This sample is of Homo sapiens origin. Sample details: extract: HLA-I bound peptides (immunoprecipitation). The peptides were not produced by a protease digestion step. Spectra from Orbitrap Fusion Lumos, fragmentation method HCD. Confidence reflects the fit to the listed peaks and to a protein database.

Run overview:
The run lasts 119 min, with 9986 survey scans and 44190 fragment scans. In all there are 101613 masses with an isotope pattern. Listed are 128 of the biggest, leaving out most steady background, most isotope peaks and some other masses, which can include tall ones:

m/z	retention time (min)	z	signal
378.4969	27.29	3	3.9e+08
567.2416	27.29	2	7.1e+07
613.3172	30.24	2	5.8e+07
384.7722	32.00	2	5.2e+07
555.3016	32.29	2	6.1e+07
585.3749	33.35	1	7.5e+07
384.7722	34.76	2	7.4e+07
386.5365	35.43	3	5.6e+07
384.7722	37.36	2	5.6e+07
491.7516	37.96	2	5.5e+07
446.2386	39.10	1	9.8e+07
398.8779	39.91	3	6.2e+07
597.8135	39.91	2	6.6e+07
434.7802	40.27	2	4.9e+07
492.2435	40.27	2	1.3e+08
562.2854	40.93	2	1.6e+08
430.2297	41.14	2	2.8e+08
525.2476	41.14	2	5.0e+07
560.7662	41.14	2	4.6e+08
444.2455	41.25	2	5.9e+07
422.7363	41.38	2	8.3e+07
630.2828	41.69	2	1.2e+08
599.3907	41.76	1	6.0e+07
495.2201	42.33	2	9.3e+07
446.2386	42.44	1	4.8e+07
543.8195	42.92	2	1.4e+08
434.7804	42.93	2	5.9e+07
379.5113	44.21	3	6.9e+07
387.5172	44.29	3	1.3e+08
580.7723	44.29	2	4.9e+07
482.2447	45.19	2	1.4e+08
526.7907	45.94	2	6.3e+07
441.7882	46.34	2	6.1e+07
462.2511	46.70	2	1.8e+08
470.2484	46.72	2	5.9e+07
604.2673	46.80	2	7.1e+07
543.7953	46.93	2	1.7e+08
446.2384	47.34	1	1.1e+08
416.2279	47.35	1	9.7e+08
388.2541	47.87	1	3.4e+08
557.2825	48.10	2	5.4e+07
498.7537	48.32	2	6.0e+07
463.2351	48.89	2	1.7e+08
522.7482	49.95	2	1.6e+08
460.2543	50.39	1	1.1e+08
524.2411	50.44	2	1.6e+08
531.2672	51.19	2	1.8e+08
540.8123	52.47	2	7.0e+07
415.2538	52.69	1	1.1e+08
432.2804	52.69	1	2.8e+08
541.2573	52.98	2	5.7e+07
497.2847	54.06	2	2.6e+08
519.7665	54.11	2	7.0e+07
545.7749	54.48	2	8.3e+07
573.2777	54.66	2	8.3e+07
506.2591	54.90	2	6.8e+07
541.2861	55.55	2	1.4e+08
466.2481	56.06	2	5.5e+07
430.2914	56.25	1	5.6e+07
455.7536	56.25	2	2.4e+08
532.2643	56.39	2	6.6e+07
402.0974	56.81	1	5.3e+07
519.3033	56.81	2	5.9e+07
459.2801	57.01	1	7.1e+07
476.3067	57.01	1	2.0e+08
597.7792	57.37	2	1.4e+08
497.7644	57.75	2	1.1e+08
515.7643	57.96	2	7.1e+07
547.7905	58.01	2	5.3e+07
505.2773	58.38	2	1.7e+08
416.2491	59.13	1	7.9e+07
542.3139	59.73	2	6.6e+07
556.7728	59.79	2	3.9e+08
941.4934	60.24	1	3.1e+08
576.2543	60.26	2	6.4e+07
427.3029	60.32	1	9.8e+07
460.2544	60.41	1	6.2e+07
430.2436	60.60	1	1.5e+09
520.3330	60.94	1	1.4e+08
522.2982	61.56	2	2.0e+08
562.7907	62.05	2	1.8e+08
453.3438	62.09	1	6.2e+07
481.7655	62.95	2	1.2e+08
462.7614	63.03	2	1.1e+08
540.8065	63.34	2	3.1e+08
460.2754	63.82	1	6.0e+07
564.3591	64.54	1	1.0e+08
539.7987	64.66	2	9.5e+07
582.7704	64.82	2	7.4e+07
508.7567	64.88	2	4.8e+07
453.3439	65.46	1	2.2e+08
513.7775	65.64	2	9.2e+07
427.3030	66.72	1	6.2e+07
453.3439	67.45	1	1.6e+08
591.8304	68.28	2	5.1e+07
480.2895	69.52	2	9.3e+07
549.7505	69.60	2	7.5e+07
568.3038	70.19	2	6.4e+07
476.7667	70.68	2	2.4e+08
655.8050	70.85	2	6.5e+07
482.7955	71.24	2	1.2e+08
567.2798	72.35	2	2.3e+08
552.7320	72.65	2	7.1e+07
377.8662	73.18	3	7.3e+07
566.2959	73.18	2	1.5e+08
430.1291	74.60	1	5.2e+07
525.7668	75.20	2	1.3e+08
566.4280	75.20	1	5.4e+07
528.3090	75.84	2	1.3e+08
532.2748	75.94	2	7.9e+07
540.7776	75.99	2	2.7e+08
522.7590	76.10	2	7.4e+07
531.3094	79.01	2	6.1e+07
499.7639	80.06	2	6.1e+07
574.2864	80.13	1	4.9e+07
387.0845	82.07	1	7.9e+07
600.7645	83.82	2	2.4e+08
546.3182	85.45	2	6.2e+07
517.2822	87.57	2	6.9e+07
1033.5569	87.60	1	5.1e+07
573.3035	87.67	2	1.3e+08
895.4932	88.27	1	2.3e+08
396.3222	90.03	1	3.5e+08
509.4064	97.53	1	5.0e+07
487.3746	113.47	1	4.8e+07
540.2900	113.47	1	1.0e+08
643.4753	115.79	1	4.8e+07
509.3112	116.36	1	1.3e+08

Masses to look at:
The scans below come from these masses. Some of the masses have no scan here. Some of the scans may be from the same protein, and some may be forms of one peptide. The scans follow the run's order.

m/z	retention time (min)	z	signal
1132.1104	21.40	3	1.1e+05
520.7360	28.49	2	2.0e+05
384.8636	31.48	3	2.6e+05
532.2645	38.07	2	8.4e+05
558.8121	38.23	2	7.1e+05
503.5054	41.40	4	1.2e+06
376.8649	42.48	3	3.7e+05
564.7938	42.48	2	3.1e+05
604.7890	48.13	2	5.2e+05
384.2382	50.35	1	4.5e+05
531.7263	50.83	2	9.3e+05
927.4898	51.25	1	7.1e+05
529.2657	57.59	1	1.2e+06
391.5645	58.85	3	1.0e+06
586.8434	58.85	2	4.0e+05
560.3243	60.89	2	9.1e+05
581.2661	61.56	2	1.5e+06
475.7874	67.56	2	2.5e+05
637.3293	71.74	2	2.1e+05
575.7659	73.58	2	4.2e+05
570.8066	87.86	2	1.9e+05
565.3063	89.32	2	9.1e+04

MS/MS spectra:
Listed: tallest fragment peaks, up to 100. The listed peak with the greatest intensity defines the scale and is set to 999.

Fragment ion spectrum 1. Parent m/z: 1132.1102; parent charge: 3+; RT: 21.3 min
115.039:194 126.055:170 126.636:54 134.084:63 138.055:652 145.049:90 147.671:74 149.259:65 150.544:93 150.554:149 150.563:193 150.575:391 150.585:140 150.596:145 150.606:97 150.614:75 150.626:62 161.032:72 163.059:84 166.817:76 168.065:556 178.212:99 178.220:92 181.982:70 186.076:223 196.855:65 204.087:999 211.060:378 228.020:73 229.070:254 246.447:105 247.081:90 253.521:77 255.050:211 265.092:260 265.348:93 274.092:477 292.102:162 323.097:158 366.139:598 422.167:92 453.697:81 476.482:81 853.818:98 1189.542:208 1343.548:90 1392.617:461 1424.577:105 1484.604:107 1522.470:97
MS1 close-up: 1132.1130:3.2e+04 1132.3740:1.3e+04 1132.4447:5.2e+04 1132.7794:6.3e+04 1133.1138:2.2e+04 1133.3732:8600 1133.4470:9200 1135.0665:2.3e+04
Top candidate: none found

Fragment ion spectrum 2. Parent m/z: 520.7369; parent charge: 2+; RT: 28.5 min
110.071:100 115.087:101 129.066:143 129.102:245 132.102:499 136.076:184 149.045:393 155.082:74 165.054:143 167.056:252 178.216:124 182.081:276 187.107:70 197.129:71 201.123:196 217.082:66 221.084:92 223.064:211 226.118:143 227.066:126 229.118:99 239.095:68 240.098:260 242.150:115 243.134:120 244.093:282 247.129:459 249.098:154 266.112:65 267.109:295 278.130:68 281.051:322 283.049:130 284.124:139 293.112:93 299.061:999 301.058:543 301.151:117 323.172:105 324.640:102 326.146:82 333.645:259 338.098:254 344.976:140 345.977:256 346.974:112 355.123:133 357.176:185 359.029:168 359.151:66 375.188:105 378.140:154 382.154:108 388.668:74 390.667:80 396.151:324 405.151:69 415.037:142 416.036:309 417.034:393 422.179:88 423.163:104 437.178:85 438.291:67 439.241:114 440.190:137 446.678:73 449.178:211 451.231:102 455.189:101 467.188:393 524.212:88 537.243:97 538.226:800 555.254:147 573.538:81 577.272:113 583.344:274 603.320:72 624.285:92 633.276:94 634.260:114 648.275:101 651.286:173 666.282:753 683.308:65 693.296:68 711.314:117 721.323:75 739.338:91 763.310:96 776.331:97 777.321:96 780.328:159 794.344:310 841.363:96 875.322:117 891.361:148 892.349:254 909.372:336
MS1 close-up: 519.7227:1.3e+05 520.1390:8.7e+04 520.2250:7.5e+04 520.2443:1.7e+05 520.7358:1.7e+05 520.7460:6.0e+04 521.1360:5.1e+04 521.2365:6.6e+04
Top candidate: EHEAAQQDL 99%
Protein: Kinectin (KTN1, Q86UP2)
Interpreted peaks:
immonium H 110.071
y1 132.102
y2-H2O 229.118
y2 247.129
b2-H2O 249.098
b2 267.109
b6-H2O++ 324.640
b6++ 333.645
y3-H2O 357.176
y3 375.188
b3-H2O 378.140
b7-H2O++ 388.668
b3 396.151
b8-NH3++ 446.678
b4-H2O 449.178
b8++ 455.189
b4 467.188
b5 538.226
b6-H2O 648.275
b6 666.282
b7-H2O 776.331
b7-NH3 777.321
b7 794.344
b8-H2O 891.361
b8-NH3 892.349
b8 909.372

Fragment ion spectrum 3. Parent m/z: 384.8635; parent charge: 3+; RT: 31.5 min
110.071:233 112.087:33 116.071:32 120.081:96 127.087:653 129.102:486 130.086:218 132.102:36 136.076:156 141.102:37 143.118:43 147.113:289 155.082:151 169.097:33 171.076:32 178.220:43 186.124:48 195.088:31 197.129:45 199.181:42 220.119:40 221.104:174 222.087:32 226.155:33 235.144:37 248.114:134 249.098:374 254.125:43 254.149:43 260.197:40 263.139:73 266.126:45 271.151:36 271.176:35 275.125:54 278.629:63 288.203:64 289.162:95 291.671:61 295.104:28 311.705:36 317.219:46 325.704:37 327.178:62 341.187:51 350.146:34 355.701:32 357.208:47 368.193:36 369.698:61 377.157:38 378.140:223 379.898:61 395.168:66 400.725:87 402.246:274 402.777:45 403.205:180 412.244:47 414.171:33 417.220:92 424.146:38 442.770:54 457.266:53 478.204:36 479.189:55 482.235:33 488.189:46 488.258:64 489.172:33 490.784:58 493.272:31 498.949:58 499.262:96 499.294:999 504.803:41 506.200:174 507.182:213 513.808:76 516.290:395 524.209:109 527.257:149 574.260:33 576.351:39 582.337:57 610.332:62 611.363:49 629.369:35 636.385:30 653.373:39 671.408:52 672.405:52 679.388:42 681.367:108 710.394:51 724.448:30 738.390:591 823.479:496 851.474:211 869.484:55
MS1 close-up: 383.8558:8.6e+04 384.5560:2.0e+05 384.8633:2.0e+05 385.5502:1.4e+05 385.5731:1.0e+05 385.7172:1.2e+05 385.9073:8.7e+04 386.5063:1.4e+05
Top candidate: QHEELNNRI 99%
Protein: Early endosome antigen 1 (EEA1, Q15075)
Interpreted peaks:
immonium H 110.071
immonium R-NH3 112.087
y1 132.102
b2-H2O 248.114
b2-NH3 249.098
b2 266.126
y2-NH3 271.176
y2 288.203
b3-H2O 377.157
b3-NH3 378.140
b3 395.168
y3 402.246
y4-NH3 499.262
b4-H2O 506.200
b4-NH3 507.182
y4 516.290
b4 524.209
y5 629.369

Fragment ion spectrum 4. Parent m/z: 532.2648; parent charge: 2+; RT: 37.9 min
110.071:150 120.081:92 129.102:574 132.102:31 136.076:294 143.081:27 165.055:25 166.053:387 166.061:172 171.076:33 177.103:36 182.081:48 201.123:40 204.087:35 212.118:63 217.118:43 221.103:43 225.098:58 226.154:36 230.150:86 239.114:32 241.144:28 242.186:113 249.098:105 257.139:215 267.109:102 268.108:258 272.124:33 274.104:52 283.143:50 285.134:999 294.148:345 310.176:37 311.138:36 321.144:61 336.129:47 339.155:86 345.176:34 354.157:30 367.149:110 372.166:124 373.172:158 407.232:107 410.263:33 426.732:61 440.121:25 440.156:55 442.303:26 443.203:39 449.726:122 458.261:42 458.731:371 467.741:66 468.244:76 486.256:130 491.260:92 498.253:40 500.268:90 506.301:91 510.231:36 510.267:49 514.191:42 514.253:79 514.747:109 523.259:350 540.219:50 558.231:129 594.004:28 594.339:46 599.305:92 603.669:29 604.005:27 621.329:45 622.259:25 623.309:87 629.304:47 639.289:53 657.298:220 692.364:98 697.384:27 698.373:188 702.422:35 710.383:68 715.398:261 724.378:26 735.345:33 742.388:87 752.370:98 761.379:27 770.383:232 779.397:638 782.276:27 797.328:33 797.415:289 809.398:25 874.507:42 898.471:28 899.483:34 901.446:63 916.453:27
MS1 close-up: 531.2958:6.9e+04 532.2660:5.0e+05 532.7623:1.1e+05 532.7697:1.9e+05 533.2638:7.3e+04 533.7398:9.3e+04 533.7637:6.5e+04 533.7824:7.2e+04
Top candidate: FHSADVLKM[Oxidation] 99%
Protein: BMP-2-inducible protein kinase (BMP2K, Q9NSY1)
Interpreted peaks:
immonium H 110.071
immonium F 120.081
y1 166.053
internal HS 225.098
y2-CH4SO 230.150
internal LK 242.186
a2 257.139
internal SAD 274.104
b2 285.134
y2 294.148
b3-H2O 354.157
b3 372.166
internal SADV 373.172
y3 407.232
y8-CH4SO++ 426.732
y4-CH4SO 442.303
b4 443.203
y8-H2O++ 449.726
y8++ 458.731
p-CH4SO++ 500.268
y4 506.301
p-H2O++ 523.259
b5-H2O 540.219
b5 558.231
y5 621.329
a6 629.304
b6-H2O 639.289
b6 657.298
y6 692.364
y7-CH4SO 715.398
a7 742.388
b7-H2O 752.370
y7-H2O 761.379
b7 770.383
y7 779.397
b8 898.471
y8 916.453

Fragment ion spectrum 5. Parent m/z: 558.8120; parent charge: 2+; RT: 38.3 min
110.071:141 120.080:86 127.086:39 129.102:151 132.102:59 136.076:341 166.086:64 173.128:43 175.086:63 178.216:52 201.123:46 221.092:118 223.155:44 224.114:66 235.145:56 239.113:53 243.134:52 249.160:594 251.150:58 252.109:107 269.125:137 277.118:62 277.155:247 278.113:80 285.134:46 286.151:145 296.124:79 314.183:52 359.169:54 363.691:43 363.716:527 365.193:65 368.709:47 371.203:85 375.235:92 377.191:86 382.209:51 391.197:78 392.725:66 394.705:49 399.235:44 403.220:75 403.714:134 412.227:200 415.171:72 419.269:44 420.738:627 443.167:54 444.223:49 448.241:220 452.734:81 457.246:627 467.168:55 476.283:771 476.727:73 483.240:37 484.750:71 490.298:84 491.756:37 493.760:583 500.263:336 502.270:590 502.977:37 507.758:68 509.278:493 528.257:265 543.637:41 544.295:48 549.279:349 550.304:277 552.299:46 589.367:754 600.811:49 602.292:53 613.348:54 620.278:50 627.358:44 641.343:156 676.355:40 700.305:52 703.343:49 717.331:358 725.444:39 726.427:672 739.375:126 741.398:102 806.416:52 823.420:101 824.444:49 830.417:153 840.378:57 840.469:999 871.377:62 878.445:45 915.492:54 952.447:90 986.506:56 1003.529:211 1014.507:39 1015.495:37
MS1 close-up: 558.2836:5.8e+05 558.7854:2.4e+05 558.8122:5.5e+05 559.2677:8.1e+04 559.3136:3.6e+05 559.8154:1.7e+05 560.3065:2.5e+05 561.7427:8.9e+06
Top candidate: IYNHITTRV 99%
Protein: Alpha-adducin (ADD1, P35611)
Interpreted peaks:
immonium H 110.071
immonium Y 136.076
internal HI-CO 223.155
internal NH-CO 224.114
a2 249.160
internal HI 251.150
internal NH 252.109
b2 277.155
internal YN 278.113
y6++ 363.716
internal NHI 365.193
y3 375.235
b3 391.197
y7-NH3++ 412.227
internal YNH 415.171
y7++ 420.738
y4 476.283
b8-NH3++ 491.756
y8-NH3++ 493.760
a4 500.263
y8++ 502.270
b4 528.257
p-NH3++ 550.304
y5 589.367
a5 613.348
b5 641.343
y6 726.427
y7 840.469
y8-NH3 986.506
y8 1003.529

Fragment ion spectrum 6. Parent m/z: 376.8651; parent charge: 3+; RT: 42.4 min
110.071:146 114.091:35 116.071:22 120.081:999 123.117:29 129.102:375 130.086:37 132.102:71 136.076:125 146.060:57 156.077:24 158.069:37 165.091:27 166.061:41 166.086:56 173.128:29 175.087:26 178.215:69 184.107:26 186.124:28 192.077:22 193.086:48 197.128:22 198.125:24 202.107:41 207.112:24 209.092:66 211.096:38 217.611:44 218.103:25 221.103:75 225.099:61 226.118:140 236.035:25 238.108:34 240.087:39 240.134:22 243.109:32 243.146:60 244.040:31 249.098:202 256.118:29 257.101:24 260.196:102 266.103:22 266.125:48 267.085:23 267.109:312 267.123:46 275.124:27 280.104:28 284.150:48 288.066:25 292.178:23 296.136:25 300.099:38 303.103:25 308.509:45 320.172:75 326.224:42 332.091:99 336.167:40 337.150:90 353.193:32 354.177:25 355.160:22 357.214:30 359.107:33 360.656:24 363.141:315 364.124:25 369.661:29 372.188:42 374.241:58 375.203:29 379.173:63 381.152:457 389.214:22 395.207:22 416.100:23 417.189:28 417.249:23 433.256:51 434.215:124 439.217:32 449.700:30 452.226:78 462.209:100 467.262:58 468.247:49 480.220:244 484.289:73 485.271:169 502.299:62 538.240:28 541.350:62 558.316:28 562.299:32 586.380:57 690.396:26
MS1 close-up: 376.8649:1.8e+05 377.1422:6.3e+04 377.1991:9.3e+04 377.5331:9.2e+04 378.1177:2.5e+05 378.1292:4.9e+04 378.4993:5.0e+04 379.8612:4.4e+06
Top candidate: EHNVFQNKI 99%
Protein: Kinectin (KTN1, Q86UP2)
Interpreted peaks:
immonium H 110.071
y1-H2O 114.091
immonium F 120.081
y1 132.102
internal QN 243.109
internal NK 243.146
b2-H2O 249.098
y2 260.196
b2 267.109
y3-NH3 357.214
b3-H2O 363.141
b3-NH3 364.124
b6-NH3++ 369.661
y3 374.241
internal VFQ 375.203
b3 381.152
a4 452.226
b4-H2O 462.209
b4 480.220
y4-H2O 484.289
y4-NH3 485.271
y4 502.299

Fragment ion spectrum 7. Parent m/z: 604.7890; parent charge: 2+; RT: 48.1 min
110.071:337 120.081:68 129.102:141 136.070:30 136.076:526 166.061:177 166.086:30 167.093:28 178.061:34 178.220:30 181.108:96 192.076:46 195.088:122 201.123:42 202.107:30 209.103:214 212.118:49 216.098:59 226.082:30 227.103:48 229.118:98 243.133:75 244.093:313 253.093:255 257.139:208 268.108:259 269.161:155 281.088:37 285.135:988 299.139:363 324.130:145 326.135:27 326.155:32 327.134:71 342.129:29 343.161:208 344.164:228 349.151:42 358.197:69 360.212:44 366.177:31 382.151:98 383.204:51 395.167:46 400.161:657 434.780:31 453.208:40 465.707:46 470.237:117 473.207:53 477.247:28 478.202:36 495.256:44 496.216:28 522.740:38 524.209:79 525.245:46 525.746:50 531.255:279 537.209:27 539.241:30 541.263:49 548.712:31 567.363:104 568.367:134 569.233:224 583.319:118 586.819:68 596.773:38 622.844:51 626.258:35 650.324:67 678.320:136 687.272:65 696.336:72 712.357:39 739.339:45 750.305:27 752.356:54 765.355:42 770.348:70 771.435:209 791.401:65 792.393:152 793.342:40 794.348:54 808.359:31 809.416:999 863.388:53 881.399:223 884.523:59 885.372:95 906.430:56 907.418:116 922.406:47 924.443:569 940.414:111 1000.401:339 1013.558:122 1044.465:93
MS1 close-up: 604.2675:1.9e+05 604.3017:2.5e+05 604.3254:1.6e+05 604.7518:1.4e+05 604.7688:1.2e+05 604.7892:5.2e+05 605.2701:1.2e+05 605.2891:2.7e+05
Top candidate: FHDPELSNHL 99%
Protein: TBC domain-containing protein kinase-like protein (TBCK, Q8TEA7)
Interpreted peaks:
immonium H 110.071
immonium F 120.081
internal LS 201.123
internal PE 227.103
internal EL 243.133
internal HD 253.093
a2 257.139
y2 269.161
b2 285.135
internal DPE 342.129
y3-NH3 366.177
b3-H2O 382.151
y3 383.204
b3 400.161
y4-NH3 453.208
y4 470.237
y9-NH3++ 522.740
y9++ 531.255
b9++ 539.241
internal PELSN 541.263
y5 583.319
b5 626.258
internal PELSNH 678.320
y6 712.357
b6 739.339
y7-H2O 791.401
y7-NH3 792.393
b7-H2O 808.359
y7 809.416
y8-H2O 906.430
y8-NH3 907.418
b8-H2O 922.406
y8 924.443
b8 940.414
y9-NH3 1044.465

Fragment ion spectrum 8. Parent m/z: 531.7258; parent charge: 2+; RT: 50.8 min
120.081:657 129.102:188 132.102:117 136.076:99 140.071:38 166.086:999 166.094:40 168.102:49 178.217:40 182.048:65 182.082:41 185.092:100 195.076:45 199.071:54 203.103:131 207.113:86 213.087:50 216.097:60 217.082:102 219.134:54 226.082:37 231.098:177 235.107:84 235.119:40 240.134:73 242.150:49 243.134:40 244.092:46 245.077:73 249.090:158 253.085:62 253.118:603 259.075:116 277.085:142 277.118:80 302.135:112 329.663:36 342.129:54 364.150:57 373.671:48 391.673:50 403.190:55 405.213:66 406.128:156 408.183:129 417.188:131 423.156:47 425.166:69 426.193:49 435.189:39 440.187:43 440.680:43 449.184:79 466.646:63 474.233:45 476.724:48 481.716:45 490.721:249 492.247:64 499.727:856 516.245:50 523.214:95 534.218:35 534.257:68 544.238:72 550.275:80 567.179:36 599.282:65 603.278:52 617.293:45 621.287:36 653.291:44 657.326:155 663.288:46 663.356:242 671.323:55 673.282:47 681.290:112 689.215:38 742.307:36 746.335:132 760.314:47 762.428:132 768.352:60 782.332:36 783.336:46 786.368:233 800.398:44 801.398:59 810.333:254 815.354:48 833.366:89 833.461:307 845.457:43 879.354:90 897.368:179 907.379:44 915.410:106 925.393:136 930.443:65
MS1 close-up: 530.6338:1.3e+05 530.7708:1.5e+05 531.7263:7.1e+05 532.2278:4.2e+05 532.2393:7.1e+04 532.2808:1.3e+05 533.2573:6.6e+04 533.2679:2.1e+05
Top candidate: M[Oxidation]EEKFESF 99%
Protein: Extracellular matrix protein 2 (ECM2, O94769)
Interpreted peaks:
immonium F 120.081
y1 166.086
internal ES-H2O 199.071
b2-CH4SO 213.087
internal ES 217.082
y2-H2O 235.107
a2 249.090
y2 253.118
b2-H2O 259.075
b2 277.085
internal FE 277.118
b3-CH4SO 342.129
y3-H2O 364.150
internal EKF 405.213
b3 406.128
b7++ 449.184
internal KFES 492.247
p-CH4SO++ 499.727
p-NH3++ 523.214
b4 534.218
internal EEKF 534.257
b5-CH4SO 617.293
a5 653.291
y5 657.326
b5 681.290
b6-CH4SO 746.335
y6-H2O 768.352
y6 786.368
b6 810.333
b7-CH4SO 833.366
b7-H2O 879.354
b7 897.368
y7 915.410

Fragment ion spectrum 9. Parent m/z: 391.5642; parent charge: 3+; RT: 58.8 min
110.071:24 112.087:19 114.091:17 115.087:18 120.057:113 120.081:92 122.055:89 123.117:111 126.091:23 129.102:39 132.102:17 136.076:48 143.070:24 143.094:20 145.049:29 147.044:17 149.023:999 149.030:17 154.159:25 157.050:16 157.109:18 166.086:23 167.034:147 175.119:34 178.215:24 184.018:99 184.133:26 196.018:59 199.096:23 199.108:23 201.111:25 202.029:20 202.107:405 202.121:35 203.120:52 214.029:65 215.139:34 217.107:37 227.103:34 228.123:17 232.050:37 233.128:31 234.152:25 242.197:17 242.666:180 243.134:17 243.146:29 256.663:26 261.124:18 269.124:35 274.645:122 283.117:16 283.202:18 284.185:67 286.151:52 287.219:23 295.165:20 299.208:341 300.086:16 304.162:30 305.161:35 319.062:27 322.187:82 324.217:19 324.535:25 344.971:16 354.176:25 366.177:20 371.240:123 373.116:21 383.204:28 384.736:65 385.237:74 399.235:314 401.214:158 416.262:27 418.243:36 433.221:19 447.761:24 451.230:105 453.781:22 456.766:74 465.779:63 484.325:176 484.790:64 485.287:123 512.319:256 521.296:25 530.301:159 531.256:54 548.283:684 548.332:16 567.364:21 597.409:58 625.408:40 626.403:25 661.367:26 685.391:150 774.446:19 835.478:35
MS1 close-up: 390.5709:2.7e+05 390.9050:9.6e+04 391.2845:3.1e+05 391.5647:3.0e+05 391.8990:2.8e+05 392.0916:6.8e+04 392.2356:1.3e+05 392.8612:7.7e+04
Top candidate: LERILPERF 99%
Protein: Estradiol 17-beta-dehydrogenase 11 (HSD17B11, Q8NBQ5)
Interpreted peaks:
immonium R-NH3 112.087
immonium F 120.081
y1 166.086
a2 215.139
b2 243.134
b4++ 256.663
y4++ 274.645
y2-NH3 305.161
y2 322.187
a3 371.240
internal PER 383.204
b3 399.235
y3-H2O 433.221
y3 451.230
y7++ 465.779
a4 484.325
b4 512.319
y8-H2O++ 521.296
y8++ 530.301
y4-NH3 531.256
y4 548.283
a5 597.409
b5 625.408
y5 661.367
y6 774.446

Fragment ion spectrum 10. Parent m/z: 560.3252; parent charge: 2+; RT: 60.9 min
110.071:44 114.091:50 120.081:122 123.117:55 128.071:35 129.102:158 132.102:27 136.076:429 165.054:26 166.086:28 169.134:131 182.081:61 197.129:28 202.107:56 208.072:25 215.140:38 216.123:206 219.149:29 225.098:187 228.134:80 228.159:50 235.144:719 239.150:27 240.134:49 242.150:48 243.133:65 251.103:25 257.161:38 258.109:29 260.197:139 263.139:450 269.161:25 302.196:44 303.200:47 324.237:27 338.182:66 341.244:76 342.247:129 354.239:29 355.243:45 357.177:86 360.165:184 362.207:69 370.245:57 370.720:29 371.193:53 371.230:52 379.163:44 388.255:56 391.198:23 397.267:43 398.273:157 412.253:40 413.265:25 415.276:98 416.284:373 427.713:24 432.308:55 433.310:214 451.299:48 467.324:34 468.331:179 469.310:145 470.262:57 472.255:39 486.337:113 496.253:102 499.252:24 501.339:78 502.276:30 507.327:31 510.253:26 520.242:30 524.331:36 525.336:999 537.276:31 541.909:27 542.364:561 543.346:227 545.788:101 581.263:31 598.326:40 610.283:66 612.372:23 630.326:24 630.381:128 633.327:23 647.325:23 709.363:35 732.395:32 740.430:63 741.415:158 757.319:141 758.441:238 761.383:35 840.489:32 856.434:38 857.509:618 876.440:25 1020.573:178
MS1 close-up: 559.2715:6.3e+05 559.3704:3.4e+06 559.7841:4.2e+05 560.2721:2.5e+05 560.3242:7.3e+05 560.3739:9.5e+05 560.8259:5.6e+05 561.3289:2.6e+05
Top candidate: VYVQELQKL 99%
Protein: Early endosome antigen 1 (EEA1, Q15075)
Interpreted peaks:
y1-H2O 114.091
y1 132.102
immonium Y 136.076
a2 235.144
y2 260.197
b2 263.139
internal VQE 357.177
b3 362.207
y3-H2O 370.245
y6-H2O++ 370.720
internal QEL 371.193
y3-NH3 371.230
y3 388.255
internal YVQ 391.198
internal VQEL 470.262
b4-H2O 472.255
internal QELQ 499.252
y4 501.339
y8-NH3++ 502.276
internal YVQE 520.242
y5-H2O 612.372
y5 630.381
b6 732.395
y6-H2O 740.430
y6-NH3 741.415
y6 758.441
y7-NH3 840.489
y7 857.509
y8 1020.573

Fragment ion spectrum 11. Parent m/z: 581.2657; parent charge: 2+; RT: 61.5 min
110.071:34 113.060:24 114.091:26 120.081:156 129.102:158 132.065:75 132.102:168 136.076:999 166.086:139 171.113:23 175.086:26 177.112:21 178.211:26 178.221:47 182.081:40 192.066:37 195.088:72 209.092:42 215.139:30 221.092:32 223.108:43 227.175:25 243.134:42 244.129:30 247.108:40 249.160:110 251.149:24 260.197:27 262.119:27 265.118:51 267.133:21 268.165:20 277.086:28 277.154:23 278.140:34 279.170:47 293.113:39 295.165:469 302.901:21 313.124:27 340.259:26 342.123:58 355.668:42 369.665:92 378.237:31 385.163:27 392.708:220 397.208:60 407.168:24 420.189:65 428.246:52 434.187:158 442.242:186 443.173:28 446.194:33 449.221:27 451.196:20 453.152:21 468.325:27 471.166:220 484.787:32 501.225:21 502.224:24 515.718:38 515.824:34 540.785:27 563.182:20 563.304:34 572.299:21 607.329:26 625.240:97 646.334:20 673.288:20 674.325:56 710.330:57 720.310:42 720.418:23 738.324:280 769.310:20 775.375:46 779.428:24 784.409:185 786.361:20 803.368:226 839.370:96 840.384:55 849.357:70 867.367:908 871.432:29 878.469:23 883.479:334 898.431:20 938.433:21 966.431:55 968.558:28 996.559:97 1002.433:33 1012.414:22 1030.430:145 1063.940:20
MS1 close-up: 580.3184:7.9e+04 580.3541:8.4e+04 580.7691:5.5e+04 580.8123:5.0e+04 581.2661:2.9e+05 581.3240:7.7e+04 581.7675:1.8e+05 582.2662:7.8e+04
Top candidate: GHM[Oxidation]EPGLEYL 99%
Protein: Extracellular matrix protein 2 (ECM2, O94769)
Interpreted peaks:
immonium H 110.071
y1-H2O 114.091
y1 132.102
immonium Y 136.076
internal GL 171.113
b2 195.088
internal LE-CO 215.139
internal LE 243.134
internal EY-CO 265.118
internal PGL 268.165
internal M[Oxidation]E 277.086
y2-H2O 277.154
internal EY 293.113
y2 295.165
b6++ 313.124
b3 342.123
b7++ 369.665
internal EPGL 397.208
b4-CH4SO 407.168
b8++ 434.187
a4 443.173
b4-H2O 453.152
b4 471.166
b9++ 515.718
b6 625.240
b7-CH4SO 674.325
a7 710.330
b7-H2O 720.310
b7 738.324
b8-CH4SO 803.368
a8 839.370
b8-H2O 849.357
b8 867.367
b9-CH4SO 966.431
a9 1002.433
b9-H2O 1012.414
b9 1030.430

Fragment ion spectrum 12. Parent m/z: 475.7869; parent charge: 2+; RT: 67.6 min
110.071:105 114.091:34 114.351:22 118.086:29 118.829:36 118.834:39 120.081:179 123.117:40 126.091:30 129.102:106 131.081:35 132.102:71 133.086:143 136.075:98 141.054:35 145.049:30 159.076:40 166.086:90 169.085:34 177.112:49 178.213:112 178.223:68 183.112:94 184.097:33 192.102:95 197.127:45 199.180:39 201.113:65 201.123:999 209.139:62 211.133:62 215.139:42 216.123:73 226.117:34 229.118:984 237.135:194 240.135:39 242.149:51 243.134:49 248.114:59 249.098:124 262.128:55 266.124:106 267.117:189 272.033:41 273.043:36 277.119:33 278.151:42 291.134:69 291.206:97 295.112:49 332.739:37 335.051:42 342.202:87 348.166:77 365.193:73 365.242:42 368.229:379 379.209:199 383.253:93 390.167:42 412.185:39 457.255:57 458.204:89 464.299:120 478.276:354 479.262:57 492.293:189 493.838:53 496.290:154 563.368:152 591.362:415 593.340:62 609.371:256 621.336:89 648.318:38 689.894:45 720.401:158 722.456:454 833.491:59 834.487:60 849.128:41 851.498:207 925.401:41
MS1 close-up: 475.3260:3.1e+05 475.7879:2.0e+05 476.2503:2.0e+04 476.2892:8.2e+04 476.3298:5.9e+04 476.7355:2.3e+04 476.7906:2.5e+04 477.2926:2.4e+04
Top candidate: VEILQHVI 99%
Protein: DNA-binding protein inhibitor ID-4 (ID4, P47928) (or a close relative)
Interpreted peaks:
immonium H 110.071
y1-H2O 114.091
y1 132.102
a2 201.123
internal HV-CO 209.139
internal EI-CO 215.139
b2 229.118
internal HV 237.135
y4-NH3++ 240.135
internal LQ 242.149
internal EI 243.134
internal QH 266.124
b3 342.202
internal QHV 365.193
y3 368.229
internal LQH 379.209
y4-H2O 478.276
y4-NH3 479.262
internal ILQH 492.293
y4 496.290
y5 609.371
b6 720.401
y6 722.456
y7-H2O 833.491
y7-H2O isotope 834.487
y7 851.498

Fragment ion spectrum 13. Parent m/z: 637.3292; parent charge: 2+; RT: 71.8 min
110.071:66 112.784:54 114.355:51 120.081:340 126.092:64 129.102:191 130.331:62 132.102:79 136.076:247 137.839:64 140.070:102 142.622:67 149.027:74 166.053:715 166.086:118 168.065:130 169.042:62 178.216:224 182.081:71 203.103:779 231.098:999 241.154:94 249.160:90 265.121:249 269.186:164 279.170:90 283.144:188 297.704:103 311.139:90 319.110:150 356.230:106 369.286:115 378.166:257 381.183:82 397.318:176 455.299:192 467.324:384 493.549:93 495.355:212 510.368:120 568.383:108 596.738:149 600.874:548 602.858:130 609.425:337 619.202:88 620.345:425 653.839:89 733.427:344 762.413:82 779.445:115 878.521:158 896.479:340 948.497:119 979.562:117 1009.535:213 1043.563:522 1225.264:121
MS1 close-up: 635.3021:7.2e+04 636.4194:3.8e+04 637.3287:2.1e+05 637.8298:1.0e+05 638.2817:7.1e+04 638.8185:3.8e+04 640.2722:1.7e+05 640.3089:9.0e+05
Top candidate: TEFYLKNLVM[Oxidation] 99%
Protein: Cytochrome P450 2A6 (CYP2A6, P11509) (or a close relative)
Interpreted peaks:
immonium F 120.081
immonium Y 136.076
y1 166.053
a2 203.103
b2 231.098
y2 265.121
internal FY-CO 283.144
internal FY 311.139
internal LKN 356.230
b3 378.166
internal KNLV 455.299
y5 620.345
y6 733.427
y8-CH4SO 979.562
b8 1009.535
y8 1043.563

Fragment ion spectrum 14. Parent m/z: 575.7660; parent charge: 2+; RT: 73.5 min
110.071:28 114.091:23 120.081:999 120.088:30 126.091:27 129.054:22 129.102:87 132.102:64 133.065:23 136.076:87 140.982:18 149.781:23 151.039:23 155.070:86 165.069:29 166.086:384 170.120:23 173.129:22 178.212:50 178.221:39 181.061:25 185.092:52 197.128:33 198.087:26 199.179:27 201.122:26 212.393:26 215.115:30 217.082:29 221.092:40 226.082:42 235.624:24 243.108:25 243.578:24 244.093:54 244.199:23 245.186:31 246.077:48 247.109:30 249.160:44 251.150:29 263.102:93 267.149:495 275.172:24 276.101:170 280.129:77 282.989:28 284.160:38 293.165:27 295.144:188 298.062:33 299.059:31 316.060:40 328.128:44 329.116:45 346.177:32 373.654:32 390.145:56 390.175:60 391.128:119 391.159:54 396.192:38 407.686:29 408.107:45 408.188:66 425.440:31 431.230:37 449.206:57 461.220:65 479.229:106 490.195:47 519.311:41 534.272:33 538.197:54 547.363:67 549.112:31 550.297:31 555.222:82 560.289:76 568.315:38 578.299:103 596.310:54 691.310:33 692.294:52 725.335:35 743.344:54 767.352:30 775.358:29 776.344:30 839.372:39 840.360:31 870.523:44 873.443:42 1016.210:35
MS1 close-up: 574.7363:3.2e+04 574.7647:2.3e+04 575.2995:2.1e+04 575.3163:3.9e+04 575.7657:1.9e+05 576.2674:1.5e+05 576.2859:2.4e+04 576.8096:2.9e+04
Top candidate: FFTTVM[Oxidation]QNF 99%
Protein: Cytochrome P450 2A6 (CYP2A6, P11509) (or a close relative)
Interpreted peaks:
immonium F 120.081
y1 166.086
internal TV-CO 173.129
internal TV 201.122
internal QN-CO 215.115
internal QN 243.108
internal VM[Oxidation] 247.109
y2-NH3 263.102
a2 267.149
internal M[Oxidation]Q 276.101
y2 280.129
b2 295.144
internal M[Oxidation]QN 390.145
y3-H2O 390.175
y3-NH3 391.159
b3 396.192
y3 408.188
internal TTVM[Oxidation] 449.206
b4-H2O 479.229
y4-NH3 538.197
y4 555.222
a5 568.315
b5-H2O 578.299
b5 596.310
b6-H2O 725.335
b6 743.344

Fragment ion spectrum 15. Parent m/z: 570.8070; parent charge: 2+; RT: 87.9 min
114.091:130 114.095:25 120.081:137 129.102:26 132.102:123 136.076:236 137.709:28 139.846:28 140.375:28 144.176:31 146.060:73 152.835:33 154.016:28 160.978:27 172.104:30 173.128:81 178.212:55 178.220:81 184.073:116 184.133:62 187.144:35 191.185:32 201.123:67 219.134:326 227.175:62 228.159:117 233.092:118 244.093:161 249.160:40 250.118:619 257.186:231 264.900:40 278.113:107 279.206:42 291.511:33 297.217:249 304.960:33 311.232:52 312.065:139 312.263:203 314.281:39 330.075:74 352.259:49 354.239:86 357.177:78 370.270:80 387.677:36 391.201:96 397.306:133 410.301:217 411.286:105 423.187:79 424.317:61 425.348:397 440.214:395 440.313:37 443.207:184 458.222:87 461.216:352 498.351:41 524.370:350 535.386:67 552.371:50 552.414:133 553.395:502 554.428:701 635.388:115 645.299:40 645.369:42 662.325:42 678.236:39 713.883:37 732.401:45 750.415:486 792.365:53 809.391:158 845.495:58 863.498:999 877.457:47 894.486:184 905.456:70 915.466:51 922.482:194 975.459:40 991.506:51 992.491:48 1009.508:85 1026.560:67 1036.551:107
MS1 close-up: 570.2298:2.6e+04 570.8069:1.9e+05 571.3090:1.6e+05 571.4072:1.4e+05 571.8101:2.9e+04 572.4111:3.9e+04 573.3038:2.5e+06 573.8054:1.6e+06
Top candidate: NYLDRFLSL 99%
Protein: G1/S-specific cyclin-D1 (CCND1, P24385)
Interpreted peaks:
y1-H2O 114.091
immonium F 120.081
y1 132.102
immonium Y 136.076
y2-H2O 201.123
y2 219.134
a2 250.118
b2 278.113
b3 391.201
y5 635.388
b5-NH3 645.299
b5 662.325
y6-H2O 732.401
y6 750.415
b6-NH3 792.365
b6 809.391
y7-H2O 845.495
y7 863.498
a7 894.486
b7-NH3 905.456
b7 922.482
b8-H2O 991.506
b8-NH3 992.491
b8 1009.508
y8 1026.560

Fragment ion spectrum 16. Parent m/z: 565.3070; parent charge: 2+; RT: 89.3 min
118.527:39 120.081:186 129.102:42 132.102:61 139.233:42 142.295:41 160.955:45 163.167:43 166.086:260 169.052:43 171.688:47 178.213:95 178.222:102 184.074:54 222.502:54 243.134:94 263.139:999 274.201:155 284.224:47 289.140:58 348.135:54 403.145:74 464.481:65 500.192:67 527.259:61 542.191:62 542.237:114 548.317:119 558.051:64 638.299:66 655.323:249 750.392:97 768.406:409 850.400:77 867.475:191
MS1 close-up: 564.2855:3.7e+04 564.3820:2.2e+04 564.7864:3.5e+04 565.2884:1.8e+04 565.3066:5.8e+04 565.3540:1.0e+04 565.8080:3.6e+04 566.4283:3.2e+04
Top candidate: QEHFLIVPF 99%
Protein: Alpha-adducin (ADD1, P35611)
Interpreted peaks:
immonium F 120.081
y1 166.086
y2 263.139
internal EHFL 527.259
b4 542.237
b5-NH3 638.299
b5 655.323
b6-H2O 750.392
b6 768.406
b7 867.475

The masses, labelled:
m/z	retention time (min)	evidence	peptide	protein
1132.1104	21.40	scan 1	unknown	-
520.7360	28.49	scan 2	EHEAAQQDL	KTN1
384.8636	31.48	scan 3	QHEELNNRI	EEA1
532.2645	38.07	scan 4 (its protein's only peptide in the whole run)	FHSADVLKM[Oxidation]	BMP2K (rests on one peptide)
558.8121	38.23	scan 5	IYNHITTRV	ADD1
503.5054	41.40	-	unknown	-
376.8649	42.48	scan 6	EHNVFQNKI	KTN1
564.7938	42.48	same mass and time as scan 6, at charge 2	EHNVFQNKI	KTN1
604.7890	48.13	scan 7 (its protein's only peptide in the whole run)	FHDPELSNHL	TBCK (rests on one peptide)
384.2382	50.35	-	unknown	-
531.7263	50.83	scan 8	M[Oxidation]EEKFESF	ECM2
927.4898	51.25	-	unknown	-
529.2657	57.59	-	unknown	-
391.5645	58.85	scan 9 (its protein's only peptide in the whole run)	LERILPERF	HSD17B11 (rests on one peptide)
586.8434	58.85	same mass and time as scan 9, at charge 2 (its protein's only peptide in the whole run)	LERILPERF	HSD17B11 (rests on one peptide)
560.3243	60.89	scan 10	VYVQELQKL	EEA1
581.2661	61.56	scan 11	GHM[Oxidation]EPGLEYL	ECM2
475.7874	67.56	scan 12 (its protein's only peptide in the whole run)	VEILQHVI	ID4 (or a close relative) (rests on one peptide)
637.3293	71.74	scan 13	TEFYLKNLVM[Oxidation]	CYP2A6 (or a close relative)
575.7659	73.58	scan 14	FFTTVM[Oxidation]QNF	CYP2A6 (or a close relative)
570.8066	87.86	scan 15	NYLDRFLSL	CCND1
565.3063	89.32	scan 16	QEHFLIVPF	ADD1

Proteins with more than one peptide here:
- Scans 2 and 6: 2 peptides of Kinectin (KTN1, Q86UP2). These scans cover residues 386-394 and 510-518 of its 1357 residues.
- Scans 3 and 10: 2 peptides of Early endosome antigen 1 (EEA1, Q15075). These scans cover residues 285-293 and 826-834 of its 1411 residues.
- Scans 5 and 16: 2 peptides of Alpha-adducin (ADD1, P35611). These scans cover residues 165-173 and 177-185 of its 737 residues.
- Scans 8 and 11: 2 peptides of Extracellular matrix protein 2 (ECM2, O94769). These scans cover residues 76-83 and 577-586 of its 699 residues.
- Scans 13 and 14: 2 peptides of Cytochrome P450 2A6 (CYP2A6, P11509). These scans cover residues 284-293 and 452-460 of its 494 residues. Each could also come from a close relative.